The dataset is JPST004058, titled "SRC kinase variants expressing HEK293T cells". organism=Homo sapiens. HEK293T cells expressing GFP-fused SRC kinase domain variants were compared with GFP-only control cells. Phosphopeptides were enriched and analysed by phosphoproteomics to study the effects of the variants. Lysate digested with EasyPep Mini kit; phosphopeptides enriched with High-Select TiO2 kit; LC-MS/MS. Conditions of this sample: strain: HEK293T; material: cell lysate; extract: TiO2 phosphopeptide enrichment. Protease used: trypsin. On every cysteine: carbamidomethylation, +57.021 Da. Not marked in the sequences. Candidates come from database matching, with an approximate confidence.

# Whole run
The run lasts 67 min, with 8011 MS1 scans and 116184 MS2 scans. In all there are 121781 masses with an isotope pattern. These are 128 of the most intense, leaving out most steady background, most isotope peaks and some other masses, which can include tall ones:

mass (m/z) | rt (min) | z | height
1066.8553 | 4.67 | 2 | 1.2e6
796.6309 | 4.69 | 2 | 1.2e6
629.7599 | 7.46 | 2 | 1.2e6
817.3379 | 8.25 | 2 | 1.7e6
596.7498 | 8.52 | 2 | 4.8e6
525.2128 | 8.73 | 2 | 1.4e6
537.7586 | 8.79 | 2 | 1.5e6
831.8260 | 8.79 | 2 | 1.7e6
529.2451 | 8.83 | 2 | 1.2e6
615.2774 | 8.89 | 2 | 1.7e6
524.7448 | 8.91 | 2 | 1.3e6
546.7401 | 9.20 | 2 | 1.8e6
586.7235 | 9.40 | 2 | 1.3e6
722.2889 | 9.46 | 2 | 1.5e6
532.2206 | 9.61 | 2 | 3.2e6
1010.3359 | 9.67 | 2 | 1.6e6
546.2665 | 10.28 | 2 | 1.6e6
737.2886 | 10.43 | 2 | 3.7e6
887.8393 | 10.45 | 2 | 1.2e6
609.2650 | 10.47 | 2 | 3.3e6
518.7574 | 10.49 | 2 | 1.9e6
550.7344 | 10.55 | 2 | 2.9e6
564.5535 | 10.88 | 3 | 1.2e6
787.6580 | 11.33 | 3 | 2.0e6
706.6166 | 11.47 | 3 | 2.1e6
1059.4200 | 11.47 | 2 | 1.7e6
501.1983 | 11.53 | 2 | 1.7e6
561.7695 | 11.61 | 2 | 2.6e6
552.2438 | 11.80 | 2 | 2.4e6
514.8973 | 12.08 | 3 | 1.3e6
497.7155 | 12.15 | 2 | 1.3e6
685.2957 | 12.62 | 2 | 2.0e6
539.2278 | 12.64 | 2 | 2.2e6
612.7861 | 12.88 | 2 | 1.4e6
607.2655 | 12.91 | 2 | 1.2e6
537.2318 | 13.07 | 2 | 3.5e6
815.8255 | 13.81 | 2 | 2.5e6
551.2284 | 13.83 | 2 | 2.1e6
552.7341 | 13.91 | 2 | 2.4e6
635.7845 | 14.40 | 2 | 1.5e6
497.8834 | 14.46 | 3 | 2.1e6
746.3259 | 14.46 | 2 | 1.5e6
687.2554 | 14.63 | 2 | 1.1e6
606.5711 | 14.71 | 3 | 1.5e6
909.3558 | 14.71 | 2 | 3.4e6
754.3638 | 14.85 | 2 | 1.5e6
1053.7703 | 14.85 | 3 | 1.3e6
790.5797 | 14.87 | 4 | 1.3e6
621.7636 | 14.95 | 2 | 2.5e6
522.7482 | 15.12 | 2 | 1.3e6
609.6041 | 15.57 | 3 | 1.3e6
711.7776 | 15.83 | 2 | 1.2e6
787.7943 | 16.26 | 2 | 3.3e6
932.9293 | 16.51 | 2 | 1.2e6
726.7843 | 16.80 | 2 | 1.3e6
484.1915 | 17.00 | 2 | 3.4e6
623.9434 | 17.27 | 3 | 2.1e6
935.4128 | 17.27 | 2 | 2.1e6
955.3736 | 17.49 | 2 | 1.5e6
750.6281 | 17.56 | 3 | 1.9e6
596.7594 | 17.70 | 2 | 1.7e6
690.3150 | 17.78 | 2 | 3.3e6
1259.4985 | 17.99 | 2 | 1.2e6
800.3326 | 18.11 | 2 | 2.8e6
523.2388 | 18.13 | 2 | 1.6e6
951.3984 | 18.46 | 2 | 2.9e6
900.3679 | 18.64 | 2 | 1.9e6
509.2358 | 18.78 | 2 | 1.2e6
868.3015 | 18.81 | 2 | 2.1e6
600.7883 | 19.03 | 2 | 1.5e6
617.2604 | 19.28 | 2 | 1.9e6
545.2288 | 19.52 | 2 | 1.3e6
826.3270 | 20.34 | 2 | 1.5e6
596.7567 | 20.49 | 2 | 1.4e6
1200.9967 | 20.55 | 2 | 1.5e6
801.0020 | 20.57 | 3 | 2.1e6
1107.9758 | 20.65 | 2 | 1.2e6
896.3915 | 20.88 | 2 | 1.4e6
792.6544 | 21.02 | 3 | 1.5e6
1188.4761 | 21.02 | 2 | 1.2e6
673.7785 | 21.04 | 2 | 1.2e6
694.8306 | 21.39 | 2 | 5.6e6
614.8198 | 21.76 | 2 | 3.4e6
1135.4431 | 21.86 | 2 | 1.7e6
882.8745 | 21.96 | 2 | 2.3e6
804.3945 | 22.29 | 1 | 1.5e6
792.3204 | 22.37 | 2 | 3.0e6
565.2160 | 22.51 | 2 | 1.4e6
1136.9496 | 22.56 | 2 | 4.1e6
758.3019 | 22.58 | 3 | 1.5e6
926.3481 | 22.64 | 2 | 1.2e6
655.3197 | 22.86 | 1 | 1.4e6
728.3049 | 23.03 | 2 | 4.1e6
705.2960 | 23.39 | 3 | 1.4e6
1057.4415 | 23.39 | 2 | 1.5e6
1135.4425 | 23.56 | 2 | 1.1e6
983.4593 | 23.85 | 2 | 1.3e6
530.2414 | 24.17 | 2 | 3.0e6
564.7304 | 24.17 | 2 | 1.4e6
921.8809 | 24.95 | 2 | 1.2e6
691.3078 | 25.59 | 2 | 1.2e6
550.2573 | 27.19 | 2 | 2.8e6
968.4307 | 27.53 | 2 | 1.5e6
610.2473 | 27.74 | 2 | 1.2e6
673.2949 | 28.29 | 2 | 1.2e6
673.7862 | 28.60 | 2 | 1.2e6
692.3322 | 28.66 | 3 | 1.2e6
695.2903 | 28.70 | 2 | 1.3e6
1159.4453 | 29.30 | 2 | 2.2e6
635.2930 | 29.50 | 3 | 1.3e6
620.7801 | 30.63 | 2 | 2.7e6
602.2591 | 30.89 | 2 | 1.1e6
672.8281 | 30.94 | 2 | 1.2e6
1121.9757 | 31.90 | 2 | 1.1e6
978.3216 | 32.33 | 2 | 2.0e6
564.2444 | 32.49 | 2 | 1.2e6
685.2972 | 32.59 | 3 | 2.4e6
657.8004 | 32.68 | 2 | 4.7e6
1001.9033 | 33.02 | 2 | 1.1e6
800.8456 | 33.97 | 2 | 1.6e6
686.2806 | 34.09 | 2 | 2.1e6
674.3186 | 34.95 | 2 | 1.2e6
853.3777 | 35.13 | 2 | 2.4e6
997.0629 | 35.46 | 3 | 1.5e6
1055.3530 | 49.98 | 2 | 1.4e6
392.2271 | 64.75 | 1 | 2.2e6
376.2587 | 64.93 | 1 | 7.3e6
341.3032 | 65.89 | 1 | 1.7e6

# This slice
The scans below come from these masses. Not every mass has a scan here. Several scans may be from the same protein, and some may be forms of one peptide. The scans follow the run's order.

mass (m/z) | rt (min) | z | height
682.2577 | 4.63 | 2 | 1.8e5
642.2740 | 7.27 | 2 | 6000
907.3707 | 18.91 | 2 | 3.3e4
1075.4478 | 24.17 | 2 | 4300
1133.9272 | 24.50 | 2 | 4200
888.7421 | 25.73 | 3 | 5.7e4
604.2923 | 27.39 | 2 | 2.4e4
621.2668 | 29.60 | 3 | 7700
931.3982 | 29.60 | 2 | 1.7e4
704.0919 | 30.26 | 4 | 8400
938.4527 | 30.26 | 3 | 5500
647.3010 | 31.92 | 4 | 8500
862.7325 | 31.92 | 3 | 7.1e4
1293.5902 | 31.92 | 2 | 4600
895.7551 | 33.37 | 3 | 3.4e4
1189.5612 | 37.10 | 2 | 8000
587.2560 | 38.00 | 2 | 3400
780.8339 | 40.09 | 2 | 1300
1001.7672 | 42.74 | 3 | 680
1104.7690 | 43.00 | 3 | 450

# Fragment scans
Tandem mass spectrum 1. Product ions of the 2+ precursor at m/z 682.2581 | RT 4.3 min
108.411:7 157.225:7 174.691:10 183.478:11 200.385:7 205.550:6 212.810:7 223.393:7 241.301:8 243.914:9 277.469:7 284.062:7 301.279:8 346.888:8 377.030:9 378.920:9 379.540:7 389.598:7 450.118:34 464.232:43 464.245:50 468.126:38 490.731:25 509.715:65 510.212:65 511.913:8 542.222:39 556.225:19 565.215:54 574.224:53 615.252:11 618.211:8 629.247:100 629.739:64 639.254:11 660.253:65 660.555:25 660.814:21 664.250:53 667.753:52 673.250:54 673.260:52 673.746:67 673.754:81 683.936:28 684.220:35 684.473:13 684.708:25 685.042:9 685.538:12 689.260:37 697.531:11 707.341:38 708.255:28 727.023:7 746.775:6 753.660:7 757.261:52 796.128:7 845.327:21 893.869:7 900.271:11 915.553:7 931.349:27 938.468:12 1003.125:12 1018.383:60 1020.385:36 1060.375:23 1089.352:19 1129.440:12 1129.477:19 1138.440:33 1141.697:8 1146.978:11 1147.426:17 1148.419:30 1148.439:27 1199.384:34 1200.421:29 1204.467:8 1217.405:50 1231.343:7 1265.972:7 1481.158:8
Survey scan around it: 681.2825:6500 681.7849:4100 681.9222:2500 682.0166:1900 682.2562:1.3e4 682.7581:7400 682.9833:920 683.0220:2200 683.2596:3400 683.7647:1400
What each peak is: y4 (464.232), y7 +SHY(ph) (931.349), y8 +S (1018.383), y9 +E (1147.426), y9++ (574.224), b7 (900.271), b10 +STE (1217.405), y5-H2O (689.260), y9-H2O++ (565.215), y10-H2O++ (629.739), b10-H2O (1199.384), prec-H2O++ (673.250), prec-NH3++ (673.746), SHY(ph)-H2O internal (450.118), SHY(ph) internal (468.126), prec-H2O++ iso1 (673.754)
Candidate: SEESSHY(ph)STEK - probable

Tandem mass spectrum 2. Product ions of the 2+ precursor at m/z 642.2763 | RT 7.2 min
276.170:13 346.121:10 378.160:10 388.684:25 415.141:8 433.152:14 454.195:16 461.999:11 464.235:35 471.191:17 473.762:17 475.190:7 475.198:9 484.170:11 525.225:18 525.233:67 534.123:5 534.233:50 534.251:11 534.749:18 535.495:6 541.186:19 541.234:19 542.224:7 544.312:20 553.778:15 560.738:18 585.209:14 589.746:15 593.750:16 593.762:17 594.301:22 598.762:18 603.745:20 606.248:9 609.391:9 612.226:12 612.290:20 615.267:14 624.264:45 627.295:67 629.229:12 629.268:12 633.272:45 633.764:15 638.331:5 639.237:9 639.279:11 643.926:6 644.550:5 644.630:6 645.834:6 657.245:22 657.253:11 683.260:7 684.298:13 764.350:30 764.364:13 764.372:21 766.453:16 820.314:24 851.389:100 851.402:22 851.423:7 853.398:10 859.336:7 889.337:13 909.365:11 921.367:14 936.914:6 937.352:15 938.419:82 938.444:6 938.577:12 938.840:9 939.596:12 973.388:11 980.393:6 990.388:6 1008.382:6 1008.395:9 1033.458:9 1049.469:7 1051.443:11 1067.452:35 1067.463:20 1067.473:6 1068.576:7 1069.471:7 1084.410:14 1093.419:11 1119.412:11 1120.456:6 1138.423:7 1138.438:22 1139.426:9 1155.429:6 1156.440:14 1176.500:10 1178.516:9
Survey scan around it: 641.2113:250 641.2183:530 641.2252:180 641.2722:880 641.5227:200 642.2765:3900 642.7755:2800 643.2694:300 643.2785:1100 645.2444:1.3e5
Against scan 1, this peptide measures about 79.96 Da lighter. Recurring here: that scan's y4. Moved by the same mass, divided by the ion's charge: that scan's b7 to 820.314, y7 to 851.389, y8 to 938.419, y9 to 1067.463, y9++ to 534.233.
What each peak is: y4 (464.235), y5 +Y (627.295), y6 +H (764.364), y7 +S (851.389), y8 +S (938.419), y9 +E (1067.463), y9++ (534.233), y10++ +E (598.762), b3 +SEE (346.121), b4 +S (433.152), b6 +SH (657.245), b7 +Y (820.314), b9 +ST (1008.395), y9-H2O (1049.469), y9-H2O++ (525.233), y10-H2O (1178.516), y10-H2O++ (589.746), b4-H2O (415.141), b6-H2O (639.237), b8-H2O (889.337), b9-H2O (990.388), b10-H2O (1119.412), a9 (980.393), prec-H2O++ (633.272), prec-NH3++ (633.764), SSHY internal (475.190)
Candidate: SEESSHYSTEK - secure

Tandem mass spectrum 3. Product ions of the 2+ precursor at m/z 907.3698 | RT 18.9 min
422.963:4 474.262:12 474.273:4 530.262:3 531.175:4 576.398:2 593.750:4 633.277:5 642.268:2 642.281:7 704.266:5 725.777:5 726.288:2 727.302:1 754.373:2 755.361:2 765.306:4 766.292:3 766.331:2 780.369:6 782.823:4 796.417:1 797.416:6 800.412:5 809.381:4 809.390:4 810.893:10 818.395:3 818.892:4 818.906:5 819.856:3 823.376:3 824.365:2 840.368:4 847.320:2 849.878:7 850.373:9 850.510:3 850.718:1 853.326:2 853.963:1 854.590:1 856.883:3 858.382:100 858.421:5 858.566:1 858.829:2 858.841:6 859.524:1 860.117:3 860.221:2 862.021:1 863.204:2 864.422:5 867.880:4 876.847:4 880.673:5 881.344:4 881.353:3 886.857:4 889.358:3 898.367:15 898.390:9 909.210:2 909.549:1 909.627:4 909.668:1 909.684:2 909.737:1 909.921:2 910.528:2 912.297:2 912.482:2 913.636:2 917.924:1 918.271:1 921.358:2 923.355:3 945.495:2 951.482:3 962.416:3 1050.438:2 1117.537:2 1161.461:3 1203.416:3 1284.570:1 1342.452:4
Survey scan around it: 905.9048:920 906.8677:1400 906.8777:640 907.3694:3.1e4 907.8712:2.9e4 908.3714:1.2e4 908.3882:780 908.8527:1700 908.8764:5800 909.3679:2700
What each peak is: y4 (474.262), y8 (962.416), y10++ +HS (593.750), y11++ +P (642.281), y12++ +S(ph) (725.777), b4 (531.175), b6 +PH (765.306), b10 (1203.416), y8-H3PO4 (864.422), y9-H3PO4 (951.482), y11-H2O++ (633.277), b5-H3PO4 (530.262), b8-H3PO4 (921.358), prec-H3PO4++ (858.382), prec-H2O++ (898.367)
Candidate: SYIS(ph)PHSS(ph)PSHTPTR - favoured; alternatively SYIS(ph)PHSSPS(ph)HTPTR - outside chance
The site of the modification is ambiguous.

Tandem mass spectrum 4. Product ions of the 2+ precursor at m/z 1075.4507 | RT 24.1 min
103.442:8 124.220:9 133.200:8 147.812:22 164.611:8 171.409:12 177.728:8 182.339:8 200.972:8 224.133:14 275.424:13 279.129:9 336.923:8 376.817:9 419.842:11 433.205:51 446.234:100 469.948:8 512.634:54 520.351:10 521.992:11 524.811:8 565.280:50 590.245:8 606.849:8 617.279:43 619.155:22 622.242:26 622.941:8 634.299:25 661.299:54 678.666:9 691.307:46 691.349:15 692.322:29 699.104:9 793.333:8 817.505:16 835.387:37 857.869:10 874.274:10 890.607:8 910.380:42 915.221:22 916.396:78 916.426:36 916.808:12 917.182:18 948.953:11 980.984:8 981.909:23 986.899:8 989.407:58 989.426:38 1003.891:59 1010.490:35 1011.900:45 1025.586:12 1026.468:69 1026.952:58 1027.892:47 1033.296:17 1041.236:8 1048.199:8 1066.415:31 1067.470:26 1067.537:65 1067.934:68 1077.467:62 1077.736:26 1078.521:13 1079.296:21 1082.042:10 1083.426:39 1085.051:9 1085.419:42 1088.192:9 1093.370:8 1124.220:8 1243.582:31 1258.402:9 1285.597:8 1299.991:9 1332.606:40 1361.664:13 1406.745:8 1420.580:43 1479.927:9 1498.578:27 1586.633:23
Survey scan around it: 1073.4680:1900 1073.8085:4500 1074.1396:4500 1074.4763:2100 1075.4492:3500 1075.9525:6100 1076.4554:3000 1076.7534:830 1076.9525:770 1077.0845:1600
What each peak is: y4 (446.234), y6 +GM (634.299), y7 +G (691.307), y9 +PQ (916.426), y10 +S(ph) (1083.426), y14 (1498.578), y15++ +S (793.333), y19++ (989.407), b11 (1067.470), y6-NH3 (617.279), y10-NH3 (1066.415), prec-H3PO4++ (1026.468)
Candidate: TAFGTSSAQTDS(ph)PQGGMPSSR - probable

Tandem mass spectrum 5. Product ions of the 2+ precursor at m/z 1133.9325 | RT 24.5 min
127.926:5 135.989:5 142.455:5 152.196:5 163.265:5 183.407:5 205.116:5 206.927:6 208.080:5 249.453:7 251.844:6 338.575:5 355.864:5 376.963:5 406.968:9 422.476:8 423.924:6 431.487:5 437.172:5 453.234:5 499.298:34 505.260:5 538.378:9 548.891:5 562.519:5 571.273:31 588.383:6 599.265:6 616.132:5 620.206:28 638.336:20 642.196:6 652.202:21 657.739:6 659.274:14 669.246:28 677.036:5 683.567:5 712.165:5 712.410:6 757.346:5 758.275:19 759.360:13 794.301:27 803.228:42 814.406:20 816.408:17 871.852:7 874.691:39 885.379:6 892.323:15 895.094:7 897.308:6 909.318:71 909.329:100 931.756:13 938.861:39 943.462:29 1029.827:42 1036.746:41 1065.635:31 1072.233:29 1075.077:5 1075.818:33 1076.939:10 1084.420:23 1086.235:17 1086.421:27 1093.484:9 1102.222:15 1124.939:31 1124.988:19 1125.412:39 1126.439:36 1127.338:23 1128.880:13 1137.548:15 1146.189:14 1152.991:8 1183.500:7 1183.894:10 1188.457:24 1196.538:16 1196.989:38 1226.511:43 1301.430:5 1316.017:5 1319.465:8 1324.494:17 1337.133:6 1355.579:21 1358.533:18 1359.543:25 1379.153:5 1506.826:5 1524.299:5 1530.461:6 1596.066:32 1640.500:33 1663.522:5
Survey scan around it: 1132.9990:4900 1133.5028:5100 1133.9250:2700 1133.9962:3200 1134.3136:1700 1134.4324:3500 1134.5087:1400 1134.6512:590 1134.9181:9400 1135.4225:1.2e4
What each peak is: y4 (499.298), y7 +DAE (814.406), y11 (1358.533), y16++ (938.861), b8 (794.301), b9 +D (909.329), b6-H2O (620.206), prec-NH3++ (1125.412), y11 iso1 (1359.543)
Candidate: SSESSCGVDGDY(ph)EDAELNPR - probable

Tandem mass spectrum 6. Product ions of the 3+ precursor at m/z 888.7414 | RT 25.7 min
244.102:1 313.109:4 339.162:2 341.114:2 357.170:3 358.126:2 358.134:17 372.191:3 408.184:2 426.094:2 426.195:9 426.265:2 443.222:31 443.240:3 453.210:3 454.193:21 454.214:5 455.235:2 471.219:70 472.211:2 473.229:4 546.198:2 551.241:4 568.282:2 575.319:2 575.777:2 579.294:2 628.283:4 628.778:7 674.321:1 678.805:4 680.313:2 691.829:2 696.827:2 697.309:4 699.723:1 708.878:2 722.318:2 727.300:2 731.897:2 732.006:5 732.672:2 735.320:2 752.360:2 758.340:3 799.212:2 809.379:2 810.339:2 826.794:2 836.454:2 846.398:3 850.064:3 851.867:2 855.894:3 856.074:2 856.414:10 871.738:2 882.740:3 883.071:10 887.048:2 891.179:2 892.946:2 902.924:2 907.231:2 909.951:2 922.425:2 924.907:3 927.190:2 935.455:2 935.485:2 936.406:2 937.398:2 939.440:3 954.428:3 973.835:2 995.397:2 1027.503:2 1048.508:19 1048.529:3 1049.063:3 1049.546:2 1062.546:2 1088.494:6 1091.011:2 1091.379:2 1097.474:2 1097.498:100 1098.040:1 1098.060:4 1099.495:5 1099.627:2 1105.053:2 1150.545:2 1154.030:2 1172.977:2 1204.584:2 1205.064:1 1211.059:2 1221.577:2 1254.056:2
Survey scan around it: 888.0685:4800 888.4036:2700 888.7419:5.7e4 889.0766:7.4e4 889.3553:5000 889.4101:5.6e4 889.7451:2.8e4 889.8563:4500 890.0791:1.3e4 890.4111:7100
What each peak is: y5 (575.319), y11++ (628.283), y12++ +T (678.805), y13++ +S (722.318), y16++ +PVA (855.894), y20++ (1097.498), y21++ +I (1154.030), y22++ +N (1211.059), b4 (358.134), b5 +I (471.219), b6 +P (568.282), b7 +E (697.309), b9 +EQ (954.428), b11 +PV (1150.545), b12 +A (1221.577), y11-H3PO4++ (579.294), y18-H3PO4++ (935.455), y20-H3PO4++ (1048.508), y20-H2O++ (1088.494), y21-H3PO4++ (1105.053), b4-NH3 (341.114), b5-H2O (453.210), b5-NH3 (454.193), b6-NH3 (551.241), b9-H2O (936.406), b9-NH3 (937.398), a5 (443.222), prec-H3PO4+++ (856.074), prec-H2O+++ (882.740), prec-NH3+++ (883.071)
Candidate: AGDNIPEEQPVASTPTTVS(ph)DGENKK - uncertain; alternatively AGDNIPEEQPVASTPTT(ph)VSDGENKK - outside chance; alternatively AGDNIPEEQPVASTPT(ph)TVSDGENKK - outside chance
The site of the modification is ambiguous.

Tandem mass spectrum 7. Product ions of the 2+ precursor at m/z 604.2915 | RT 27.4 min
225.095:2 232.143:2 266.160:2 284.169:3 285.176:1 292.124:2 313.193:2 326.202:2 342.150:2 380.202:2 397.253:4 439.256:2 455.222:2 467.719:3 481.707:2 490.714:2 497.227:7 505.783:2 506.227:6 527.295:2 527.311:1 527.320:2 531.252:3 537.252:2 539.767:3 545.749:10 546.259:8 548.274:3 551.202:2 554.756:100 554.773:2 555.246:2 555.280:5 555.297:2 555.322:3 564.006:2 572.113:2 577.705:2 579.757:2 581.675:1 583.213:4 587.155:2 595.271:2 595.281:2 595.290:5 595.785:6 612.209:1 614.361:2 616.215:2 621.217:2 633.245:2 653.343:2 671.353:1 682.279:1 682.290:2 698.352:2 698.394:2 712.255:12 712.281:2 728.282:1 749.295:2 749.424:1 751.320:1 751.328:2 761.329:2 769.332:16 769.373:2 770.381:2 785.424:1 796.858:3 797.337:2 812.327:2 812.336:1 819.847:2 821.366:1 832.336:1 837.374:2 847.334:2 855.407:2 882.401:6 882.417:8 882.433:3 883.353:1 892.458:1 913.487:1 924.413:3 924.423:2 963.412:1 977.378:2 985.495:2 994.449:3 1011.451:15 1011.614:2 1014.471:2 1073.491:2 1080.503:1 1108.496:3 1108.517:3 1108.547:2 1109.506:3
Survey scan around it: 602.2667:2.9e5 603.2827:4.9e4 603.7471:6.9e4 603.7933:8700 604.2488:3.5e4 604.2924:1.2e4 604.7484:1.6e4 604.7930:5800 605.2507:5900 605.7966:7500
What each peak is: y2 +HK (284.169), y3 +I (397.253), y5 +Y(ph)E (769.332), y6 +L (882.417), y7 +E (1011.451), y7++ (506.227), y8 +P (1108.517), y8++ (554.756), b4 (439.256), b5 +Y(ph) (682.290), b7 +EI (924.413), y2-H2O (266.160), y5-H2O (751.320), y7-H2O++ (497.227), y8-H2O++ (545.749), prec-H3PO4++ (555.297), prec-H2O++ (595.290), prec-NH3++ (595.785), PELY(ph) internal (583.213), PELY(ph)E internal (712.255)
Candidate: VPELY(ph)EIHK - secure

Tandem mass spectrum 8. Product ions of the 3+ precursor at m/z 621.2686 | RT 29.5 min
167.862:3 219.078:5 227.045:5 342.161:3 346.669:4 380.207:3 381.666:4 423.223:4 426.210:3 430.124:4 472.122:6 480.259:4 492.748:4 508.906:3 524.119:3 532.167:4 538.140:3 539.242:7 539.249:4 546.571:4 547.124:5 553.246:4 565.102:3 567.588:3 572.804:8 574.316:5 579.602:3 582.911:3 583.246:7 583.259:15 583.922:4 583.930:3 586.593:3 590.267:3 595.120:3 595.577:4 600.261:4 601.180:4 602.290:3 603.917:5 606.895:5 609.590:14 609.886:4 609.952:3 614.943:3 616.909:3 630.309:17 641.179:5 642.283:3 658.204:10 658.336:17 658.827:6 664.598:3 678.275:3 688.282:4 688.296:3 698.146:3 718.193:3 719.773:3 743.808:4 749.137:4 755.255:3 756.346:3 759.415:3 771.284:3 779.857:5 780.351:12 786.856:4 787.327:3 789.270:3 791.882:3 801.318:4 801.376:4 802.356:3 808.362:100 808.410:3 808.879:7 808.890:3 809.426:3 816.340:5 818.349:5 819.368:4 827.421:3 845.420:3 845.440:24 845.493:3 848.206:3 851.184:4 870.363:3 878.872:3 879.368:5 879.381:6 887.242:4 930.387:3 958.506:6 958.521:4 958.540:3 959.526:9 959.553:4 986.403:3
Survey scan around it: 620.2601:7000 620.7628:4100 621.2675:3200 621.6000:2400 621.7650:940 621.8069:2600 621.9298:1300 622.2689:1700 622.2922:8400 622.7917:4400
What each peak is: y5 (630.309), y7 +SK (845.440), y7++ (423.223), y8 +I (958.521), y9++ +W (572.804), y11++ +GN (658.336), y12++ +Y(ph) (779.857), y13++ +G (808.362), y13+++ (539.242), b4 (547.124), b6 +GN (718.193), y7-H2O (827.421), b7-NH3 (887.242), a2 (219.078), GY(ph)GN internal (472.122), Y(ph)GNW internal (601.180)
Candidate: DMGY(ph)GNWISKPQEEK - secure

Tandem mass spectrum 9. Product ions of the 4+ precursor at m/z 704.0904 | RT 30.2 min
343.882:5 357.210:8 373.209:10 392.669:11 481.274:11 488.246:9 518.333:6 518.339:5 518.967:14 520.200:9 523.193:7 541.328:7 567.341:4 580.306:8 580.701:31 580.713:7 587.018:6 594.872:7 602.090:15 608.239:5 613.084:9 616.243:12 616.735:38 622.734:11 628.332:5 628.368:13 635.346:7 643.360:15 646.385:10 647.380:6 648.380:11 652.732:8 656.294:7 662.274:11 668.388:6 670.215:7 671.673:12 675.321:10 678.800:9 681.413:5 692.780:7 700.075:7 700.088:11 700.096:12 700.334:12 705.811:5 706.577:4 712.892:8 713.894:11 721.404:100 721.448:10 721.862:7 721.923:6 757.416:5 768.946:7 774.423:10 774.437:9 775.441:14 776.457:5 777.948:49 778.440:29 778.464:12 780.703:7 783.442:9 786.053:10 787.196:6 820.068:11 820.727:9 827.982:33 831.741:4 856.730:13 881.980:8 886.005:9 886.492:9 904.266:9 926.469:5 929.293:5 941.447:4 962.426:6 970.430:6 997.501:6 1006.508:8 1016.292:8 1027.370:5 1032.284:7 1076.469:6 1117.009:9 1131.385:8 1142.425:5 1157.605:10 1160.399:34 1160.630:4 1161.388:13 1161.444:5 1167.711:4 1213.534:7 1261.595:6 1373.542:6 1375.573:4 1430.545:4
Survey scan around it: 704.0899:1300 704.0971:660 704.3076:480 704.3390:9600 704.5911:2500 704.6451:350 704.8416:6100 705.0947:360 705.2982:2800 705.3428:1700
What each peak is: y5 (646.385), y6 +Q (774.437), y10 (1157.605), y11++ +K (643.360), y13++ +GV (721.404), y13+++ (481.274), y14++ +L (777.948), y14+++ (518.967), y17++ +Y(ph)DV (1006.508), b3 +VKE (357.210), b7++ (523.193), b8 +D (1160.399), b8++ (580.701), b20++ (1213.534), y5-H2O (628.368), y6-NH3 (757.416), y13-NH3++ (712.892), y14-H2O++ (768.946), y17-H2O++ (997.501), b6-H2O++ (392.669), b7-H2O (1027.370), Y(ph)Y(ph)D internal (602.090)
Candidate: VKETTY(ph)Y(ph)DVLGVKPNATQEELKK - probable

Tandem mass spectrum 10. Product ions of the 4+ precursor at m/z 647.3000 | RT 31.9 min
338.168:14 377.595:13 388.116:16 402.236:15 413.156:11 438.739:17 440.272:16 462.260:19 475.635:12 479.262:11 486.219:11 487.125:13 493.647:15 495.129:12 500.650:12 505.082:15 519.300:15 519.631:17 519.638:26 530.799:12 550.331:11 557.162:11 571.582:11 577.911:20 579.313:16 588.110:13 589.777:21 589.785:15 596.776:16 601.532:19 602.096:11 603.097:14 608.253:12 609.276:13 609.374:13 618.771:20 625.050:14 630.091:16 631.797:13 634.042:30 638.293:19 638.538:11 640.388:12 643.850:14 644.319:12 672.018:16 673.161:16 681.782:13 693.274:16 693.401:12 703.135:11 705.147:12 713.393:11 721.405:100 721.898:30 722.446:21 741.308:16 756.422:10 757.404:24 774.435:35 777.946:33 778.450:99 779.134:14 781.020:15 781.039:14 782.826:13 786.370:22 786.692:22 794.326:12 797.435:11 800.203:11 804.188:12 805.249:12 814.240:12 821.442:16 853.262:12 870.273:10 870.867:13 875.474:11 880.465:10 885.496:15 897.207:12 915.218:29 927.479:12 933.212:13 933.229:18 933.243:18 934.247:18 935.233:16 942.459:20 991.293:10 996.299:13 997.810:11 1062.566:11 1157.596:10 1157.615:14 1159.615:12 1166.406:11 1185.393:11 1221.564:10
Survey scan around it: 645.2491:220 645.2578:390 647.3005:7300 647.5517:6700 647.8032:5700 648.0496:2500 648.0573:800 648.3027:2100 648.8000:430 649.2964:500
Against scan 9, this peptide measures about 227.16 Da lighter. The peaks in common include scan 9's y6, y10, y13++ and y14++. Shifted by that mass: that scan's b8 to 933.229 (b6 here).
What each peak is: y6 (774.435), y7 +T (875.474), y10 +PNA (1157.615), y10++ (579.313), y12+++ +VK (462.260), y13++ +G (721.405), y14++ +L (777.946), y19++++ (589.777), b6 (933.229), y6-H2O (756.422), y6-NH3 (757.404), b4-H2O (557.162), b5-H2O (800.203), b6-H2O (915.218)
Candidate: ETTY(ph)Y(ph)DVLGVKPNATQEELKK - probable

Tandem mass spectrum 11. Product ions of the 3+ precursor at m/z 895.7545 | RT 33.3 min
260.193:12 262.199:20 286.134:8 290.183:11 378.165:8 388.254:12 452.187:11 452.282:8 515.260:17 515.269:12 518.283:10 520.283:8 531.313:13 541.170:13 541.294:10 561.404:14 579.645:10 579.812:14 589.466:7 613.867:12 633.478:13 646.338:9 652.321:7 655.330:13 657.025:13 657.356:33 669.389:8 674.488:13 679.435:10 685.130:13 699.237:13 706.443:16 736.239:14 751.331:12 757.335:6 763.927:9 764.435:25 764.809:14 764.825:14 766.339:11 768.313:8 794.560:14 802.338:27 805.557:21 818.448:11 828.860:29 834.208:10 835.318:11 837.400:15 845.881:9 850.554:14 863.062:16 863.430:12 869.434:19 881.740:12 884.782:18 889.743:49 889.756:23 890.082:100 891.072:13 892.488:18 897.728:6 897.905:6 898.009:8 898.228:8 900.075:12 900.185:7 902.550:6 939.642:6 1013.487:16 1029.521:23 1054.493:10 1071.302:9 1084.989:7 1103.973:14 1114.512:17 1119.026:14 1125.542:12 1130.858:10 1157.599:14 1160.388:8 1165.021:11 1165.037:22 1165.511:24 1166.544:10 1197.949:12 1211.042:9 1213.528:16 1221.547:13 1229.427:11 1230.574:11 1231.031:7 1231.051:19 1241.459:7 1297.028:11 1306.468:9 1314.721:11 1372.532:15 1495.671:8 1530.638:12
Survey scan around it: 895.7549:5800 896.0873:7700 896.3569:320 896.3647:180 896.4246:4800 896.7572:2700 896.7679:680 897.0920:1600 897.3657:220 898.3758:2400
Relative to scan 9, the neutral mass is about 128.09 Da lighter. The peaks in common include scan 9's b8 and b20++. Moved by the same mass, divided by the ion's charge: that scan's y5 to 518.283 (y4 here), y6 to 646.338 (y5 here), y10 to 1029.521 (y9 here), y13++ to 657.356 (y12++ here).
What each peak is: y2 +LK (260.193), y4 +EE (518.283), y5 +Q (646.338), y9 (1029.521), y9++ (515.260), y10 +K (1157.599), y12++ +GV (657.356), y18++ (1114.512), y19++ +T (1165.021), b6 (802.338), b8 +Y(ph)D (1160.388), b10 +VL (1372.532), b12++ +GV (764.825), b13++ +K (828.860), b20++ (1213.528), b5-H2O (541.294), b9-H2O (1241.459), prec-H2O+++ (889.756), prec-NH3+++ (890.082)
Candidate: VKETTY(ph)Y(ph)DVLGVKPNATQEELK - probable

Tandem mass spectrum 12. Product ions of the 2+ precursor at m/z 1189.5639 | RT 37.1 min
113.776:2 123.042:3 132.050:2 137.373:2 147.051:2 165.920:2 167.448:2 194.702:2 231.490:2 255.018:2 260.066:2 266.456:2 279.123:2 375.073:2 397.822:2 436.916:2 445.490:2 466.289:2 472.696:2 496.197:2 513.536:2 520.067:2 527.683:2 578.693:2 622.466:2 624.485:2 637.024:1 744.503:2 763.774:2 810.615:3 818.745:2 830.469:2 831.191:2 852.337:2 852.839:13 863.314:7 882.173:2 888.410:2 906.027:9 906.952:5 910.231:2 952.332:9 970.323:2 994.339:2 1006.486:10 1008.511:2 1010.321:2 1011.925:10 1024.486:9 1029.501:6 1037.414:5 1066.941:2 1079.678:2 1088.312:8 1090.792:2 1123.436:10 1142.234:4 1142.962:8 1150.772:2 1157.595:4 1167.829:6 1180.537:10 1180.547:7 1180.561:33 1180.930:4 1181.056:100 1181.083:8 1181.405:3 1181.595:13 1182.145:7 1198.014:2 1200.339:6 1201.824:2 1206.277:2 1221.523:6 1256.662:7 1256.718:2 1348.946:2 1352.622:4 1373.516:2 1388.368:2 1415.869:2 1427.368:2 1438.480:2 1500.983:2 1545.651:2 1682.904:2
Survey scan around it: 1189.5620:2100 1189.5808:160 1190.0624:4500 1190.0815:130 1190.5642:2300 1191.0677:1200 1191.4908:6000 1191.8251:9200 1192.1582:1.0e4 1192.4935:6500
What each peak is: y9 (1029.501), y10 +K (1157.595), y11 +V (1256.662), prec-H2O++ (1180.537)
Candidate: ETTYY(ph)DVLGVKPNATQEELK - outside chance; alternatively ETTY(ph)YDVLGVKPNATQEELK - outside chance
The site of the modification is ambiguous.

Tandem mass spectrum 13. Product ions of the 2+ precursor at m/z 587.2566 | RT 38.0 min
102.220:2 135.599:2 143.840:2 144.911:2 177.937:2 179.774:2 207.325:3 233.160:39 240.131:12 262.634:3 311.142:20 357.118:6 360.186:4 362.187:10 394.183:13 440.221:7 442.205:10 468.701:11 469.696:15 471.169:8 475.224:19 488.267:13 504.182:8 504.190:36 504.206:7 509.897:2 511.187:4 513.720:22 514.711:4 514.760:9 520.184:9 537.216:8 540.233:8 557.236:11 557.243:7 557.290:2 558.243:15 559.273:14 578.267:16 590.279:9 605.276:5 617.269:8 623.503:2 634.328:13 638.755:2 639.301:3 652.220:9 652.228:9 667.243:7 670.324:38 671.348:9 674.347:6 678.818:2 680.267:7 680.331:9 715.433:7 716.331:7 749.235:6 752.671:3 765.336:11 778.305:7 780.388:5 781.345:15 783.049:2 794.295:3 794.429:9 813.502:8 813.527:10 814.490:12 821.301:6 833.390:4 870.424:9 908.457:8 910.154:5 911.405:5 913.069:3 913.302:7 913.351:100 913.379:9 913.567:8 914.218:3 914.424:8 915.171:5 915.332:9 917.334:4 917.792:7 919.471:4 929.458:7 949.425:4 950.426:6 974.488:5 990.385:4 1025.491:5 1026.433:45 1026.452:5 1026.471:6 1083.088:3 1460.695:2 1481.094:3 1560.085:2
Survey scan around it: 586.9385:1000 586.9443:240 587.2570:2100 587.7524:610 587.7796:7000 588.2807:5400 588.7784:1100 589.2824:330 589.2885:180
What each peak is: y4 (557.236), y5 +L (670.324), y6 +Y(ph) (913.351), y7 +L (1026.433), y7++ (513.720), b3 +FLY(ph) (504.190), b4 +L (617.269), a2 (233.160), Y(ph)LY internal (520.184)
Candidate: FLY(ph)LYCSK - secure

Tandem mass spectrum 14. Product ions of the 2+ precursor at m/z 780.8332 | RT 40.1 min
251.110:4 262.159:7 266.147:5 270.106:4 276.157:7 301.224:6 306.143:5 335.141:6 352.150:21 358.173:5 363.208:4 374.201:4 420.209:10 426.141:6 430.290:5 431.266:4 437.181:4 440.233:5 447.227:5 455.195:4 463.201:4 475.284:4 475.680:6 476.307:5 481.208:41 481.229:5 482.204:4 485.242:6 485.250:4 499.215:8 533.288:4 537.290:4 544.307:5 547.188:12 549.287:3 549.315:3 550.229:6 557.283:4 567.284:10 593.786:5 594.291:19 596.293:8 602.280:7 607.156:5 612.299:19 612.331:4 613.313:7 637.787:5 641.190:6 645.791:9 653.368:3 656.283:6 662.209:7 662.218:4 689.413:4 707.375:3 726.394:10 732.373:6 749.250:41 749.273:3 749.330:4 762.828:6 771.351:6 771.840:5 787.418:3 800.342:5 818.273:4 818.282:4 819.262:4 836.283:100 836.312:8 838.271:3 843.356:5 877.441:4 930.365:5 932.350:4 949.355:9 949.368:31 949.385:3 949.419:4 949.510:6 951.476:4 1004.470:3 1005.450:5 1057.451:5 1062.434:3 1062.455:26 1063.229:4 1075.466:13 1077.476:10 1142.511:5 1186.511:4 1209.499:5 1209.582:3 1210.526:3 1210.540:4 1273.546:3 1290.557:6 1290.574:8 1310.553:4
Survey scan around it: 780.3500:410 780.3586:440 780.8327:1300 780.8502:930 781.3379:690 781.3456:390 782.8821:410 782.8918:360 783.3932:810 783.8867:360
What each peak is: y3 +Y(ph)ER (547.188), y4 +D (662.218), y5 +S (749.250), y6 +S (836.283), y7 +I (949.368), y8 +L (1062.455), y9 +F (1209.499), y10 +T (1310.553), b3 +SYT (352.150), b4 +F (499.215), b5 +L (612.299), y6-H2O (818.273), y6-NH3 (819.262), y7-NH3 (932.350), b4-H2O (481.208), b5-H2O (594.291), b6-H2O (707.375), prec-H2O++ (771.840)
Candidate: SYTFLISSDY(ph)ER - secure

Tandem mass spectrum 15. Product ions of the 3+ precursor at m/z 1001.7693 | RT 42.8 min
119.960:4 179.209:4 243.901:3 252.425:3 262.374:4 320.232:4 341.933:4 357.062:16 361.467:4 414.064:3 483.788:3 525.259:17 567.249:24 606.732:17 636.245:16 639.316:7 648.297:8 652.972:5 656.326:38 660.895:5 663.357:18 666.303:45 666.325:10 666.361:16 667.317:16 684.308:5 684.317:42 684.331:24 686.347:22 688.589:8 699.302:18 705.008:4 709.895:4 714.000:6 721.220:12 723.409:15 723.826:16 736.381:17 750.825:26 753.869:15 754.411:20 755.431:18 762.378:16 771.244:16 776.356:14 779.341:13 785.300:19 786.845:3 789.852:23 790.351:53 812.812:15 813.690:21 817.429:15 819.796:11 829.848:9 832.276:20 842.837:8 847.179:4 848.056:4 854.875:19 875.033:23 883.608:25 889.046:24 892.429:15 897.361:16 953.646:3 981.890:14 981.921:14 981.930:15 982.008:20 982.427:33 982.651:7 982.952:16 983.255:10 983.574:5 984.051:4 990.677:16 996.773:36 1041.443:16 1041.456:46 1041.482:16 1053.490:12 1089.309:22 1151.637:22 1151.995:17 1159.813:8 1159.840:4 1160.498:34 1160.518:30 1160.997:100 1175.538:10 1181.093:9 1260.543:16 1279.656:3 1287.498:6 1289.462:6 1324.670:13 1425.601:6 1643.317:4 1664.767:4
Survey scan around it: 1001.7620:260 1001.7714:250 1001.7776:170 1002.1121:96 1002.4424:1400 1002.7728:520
What each peak is: y5 (648.297), y6 +M (779.341), y10++ (636.245), y13++ +PPL (789.852), y17++ (981.930), y20++ +PEM (1160.498), y22++ +TV (1260.543), b6 (684.317), b9 +PEM (1041.456), b13 (1425.601), y20-NH3++ (1151.995), b5-H2O (567.249), b6-H2O (666.303), a6 (656.326), y17++ iso1 (982.427)
Candidate: EEPQTVPEMPGETPPLS(ph)PIDMESQER - probable

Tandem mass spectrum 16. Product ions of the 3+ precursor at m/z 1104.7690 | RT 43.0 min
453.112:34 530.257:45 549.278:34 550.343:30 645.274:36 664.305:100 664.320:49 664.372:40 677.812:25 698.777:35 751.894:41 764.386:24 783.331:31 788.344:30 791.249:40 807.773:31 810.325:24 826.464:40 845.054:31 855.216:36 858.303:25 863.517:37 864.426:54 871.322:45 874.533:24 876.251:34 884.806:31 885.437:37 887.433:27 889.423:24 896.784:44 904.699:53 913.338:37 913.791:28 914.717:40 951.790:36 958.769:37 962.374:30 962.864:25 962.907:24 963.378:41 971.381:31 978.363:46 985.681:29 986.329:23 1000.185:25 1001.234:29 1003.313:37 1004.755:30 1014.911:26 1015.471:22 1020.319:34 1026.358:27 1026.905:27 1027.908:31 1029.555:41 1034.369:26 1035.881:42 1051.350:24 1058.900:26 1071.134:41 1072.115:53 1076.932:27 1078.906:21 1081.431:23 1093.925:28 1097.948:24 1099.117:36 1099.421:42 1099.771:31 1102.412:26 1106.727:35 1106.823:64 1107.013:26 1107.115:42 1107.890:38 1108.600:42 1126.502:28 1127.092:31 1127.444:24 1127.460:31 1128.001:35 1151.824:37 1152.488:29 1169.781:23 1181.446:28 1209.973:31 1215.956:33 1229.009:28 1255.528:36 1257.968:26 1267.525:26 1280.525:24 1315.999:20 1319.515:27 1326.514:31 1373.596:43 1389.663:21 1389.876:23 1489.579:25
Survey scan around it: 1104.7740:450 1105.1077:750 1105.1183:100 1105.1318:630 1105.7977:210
What each peak is: y4 (549.278), y5 +D (664.305), y7 +TV (864.426), y11 (1389.663), b17++ (1026.358), b18++ +Y (1107.890), b19++ +F (1181.446), b15-H2O++ (896.784), b16-H3PO4++ (913.338), b18-H3PO4++ (1058.900), b20-H2O++ (1215.956), b22-H2O++ (1315.999), prec-H3PO4+++ (1072.115)
Candidate: S(ph)AVHY(ph)DEESGSEEETLQYFSTVDPNYR - uncertain; alternatively S(ph)AVHYDEES(ph)GSEEETLQYFSTVDPNYR - outside chance; alternatively S(ph)AVHYDEESGS(ph)EEETLQYFSTVDPNYR - outside chance; alternatively SAVHY(ph)DEES(ph)GSEEETLQYFSTVDPNYR - outside chance
The site of the modification is ambiguous.

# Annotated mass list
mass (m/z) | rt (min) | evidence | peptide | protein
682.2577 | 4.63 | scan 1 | SEESSHY(ph)STEK | ADAR
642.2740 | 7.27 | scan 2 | SEESSHYSTEK | ADAR
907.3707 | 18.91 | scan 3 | SYIS(ph)PHSS(ph)PSHTPTR (site uncertain) | ATG2B
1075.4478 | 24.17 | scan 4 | TAFGTSSAQTDS(ph)PQGGMPSSR | ZNF217
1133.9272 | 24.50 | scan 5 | SSESSCGVDGDY(ph)EDAELNPR | BCR
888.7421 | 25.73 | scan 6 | AGDNIPEEQPVASTPTTVS(ph)DGENKK (site uncertain) | TMX2
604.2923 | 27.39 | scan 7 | VPELY(ph)EIHK | BCR
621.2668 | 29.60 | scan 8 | DMGY(ph)GNWISKPQEEK | ADAR
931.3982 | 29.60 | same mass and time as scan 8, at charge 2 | DMGY(ph)GNWISKPQEEK | ADAR
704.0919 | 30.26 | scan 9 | VKETTY(ph)Y(ph)DVLGVKPNATQEELKK | DNAJA1
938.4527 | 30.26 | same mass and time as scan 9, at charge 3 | VKETTY(ph)Y(ph)DVLGVKPNATQEELKK | DNAJA1
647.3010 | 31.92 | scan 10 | ETTY(ph)Y(ph)DVLGVKPNATQEELKK | DNAJA1
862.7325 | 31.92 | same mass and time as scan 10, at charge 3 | ETTY(ph)Y(ph)DVLGVKPNATQEELKK | DNAJA1
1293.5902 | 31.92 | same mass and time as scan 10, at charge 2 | ETTY(ph)Y(ph)DVLGVKPNATQEELKK | DNAJA1
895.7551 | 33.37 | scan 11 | VKETTY(ph)Y(ph)DVLGVKPNATQEELK | DNAJA1
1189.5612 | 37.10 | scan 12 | ETTYY(ph)DVLGVKPNATQEELK (only a guess) | DNAJA1, if the peptide is right
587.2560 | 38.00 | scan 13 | FLY(ph)LYCSK | ATG2B
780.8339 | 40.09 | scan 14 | SYTFLISSDY(ph)ER | BCR
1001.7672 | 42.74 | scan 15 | EEPQTVPEMPGETPPLS(ph)PIDMESQER | JUN
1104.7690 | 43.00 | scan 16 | S(ph)AVHY(ph)DEESGSEEETLQYFSTVDPNYR (only a guess) | ATG2B, if the peptide is right

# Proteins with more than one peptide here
- Scans 1, 2 and 8: 2 peptides of Double-stranded RNA-specific adenosine deaminase (ADAR, P55265). These scans cover residues 581-591 and 1205-1219 of its 1226 residues.
- Scans 3 and 13: 2 peptides of Autophagy-related protein 2 homolog B (ATG2B, Q96BY7). These scans cover residues 1576-1590 and 1662-1669 of its 2078 residues. Scan 16 may belong here too.
- Scans 5, 7 and 14: 3 peptides of Breakpoint cluster region protein (BCR, P11274). These scans cover residues 235-254, 550-558 and 843-854 of its 1271 residues.
- Scans 9, 10 and 11: 3 peptides of DnaJ homolog subfamily A member 1 (DNAJA1, P31689). These scans cover residues 2-24 of its 397 residues. Scan 12 may belong here too.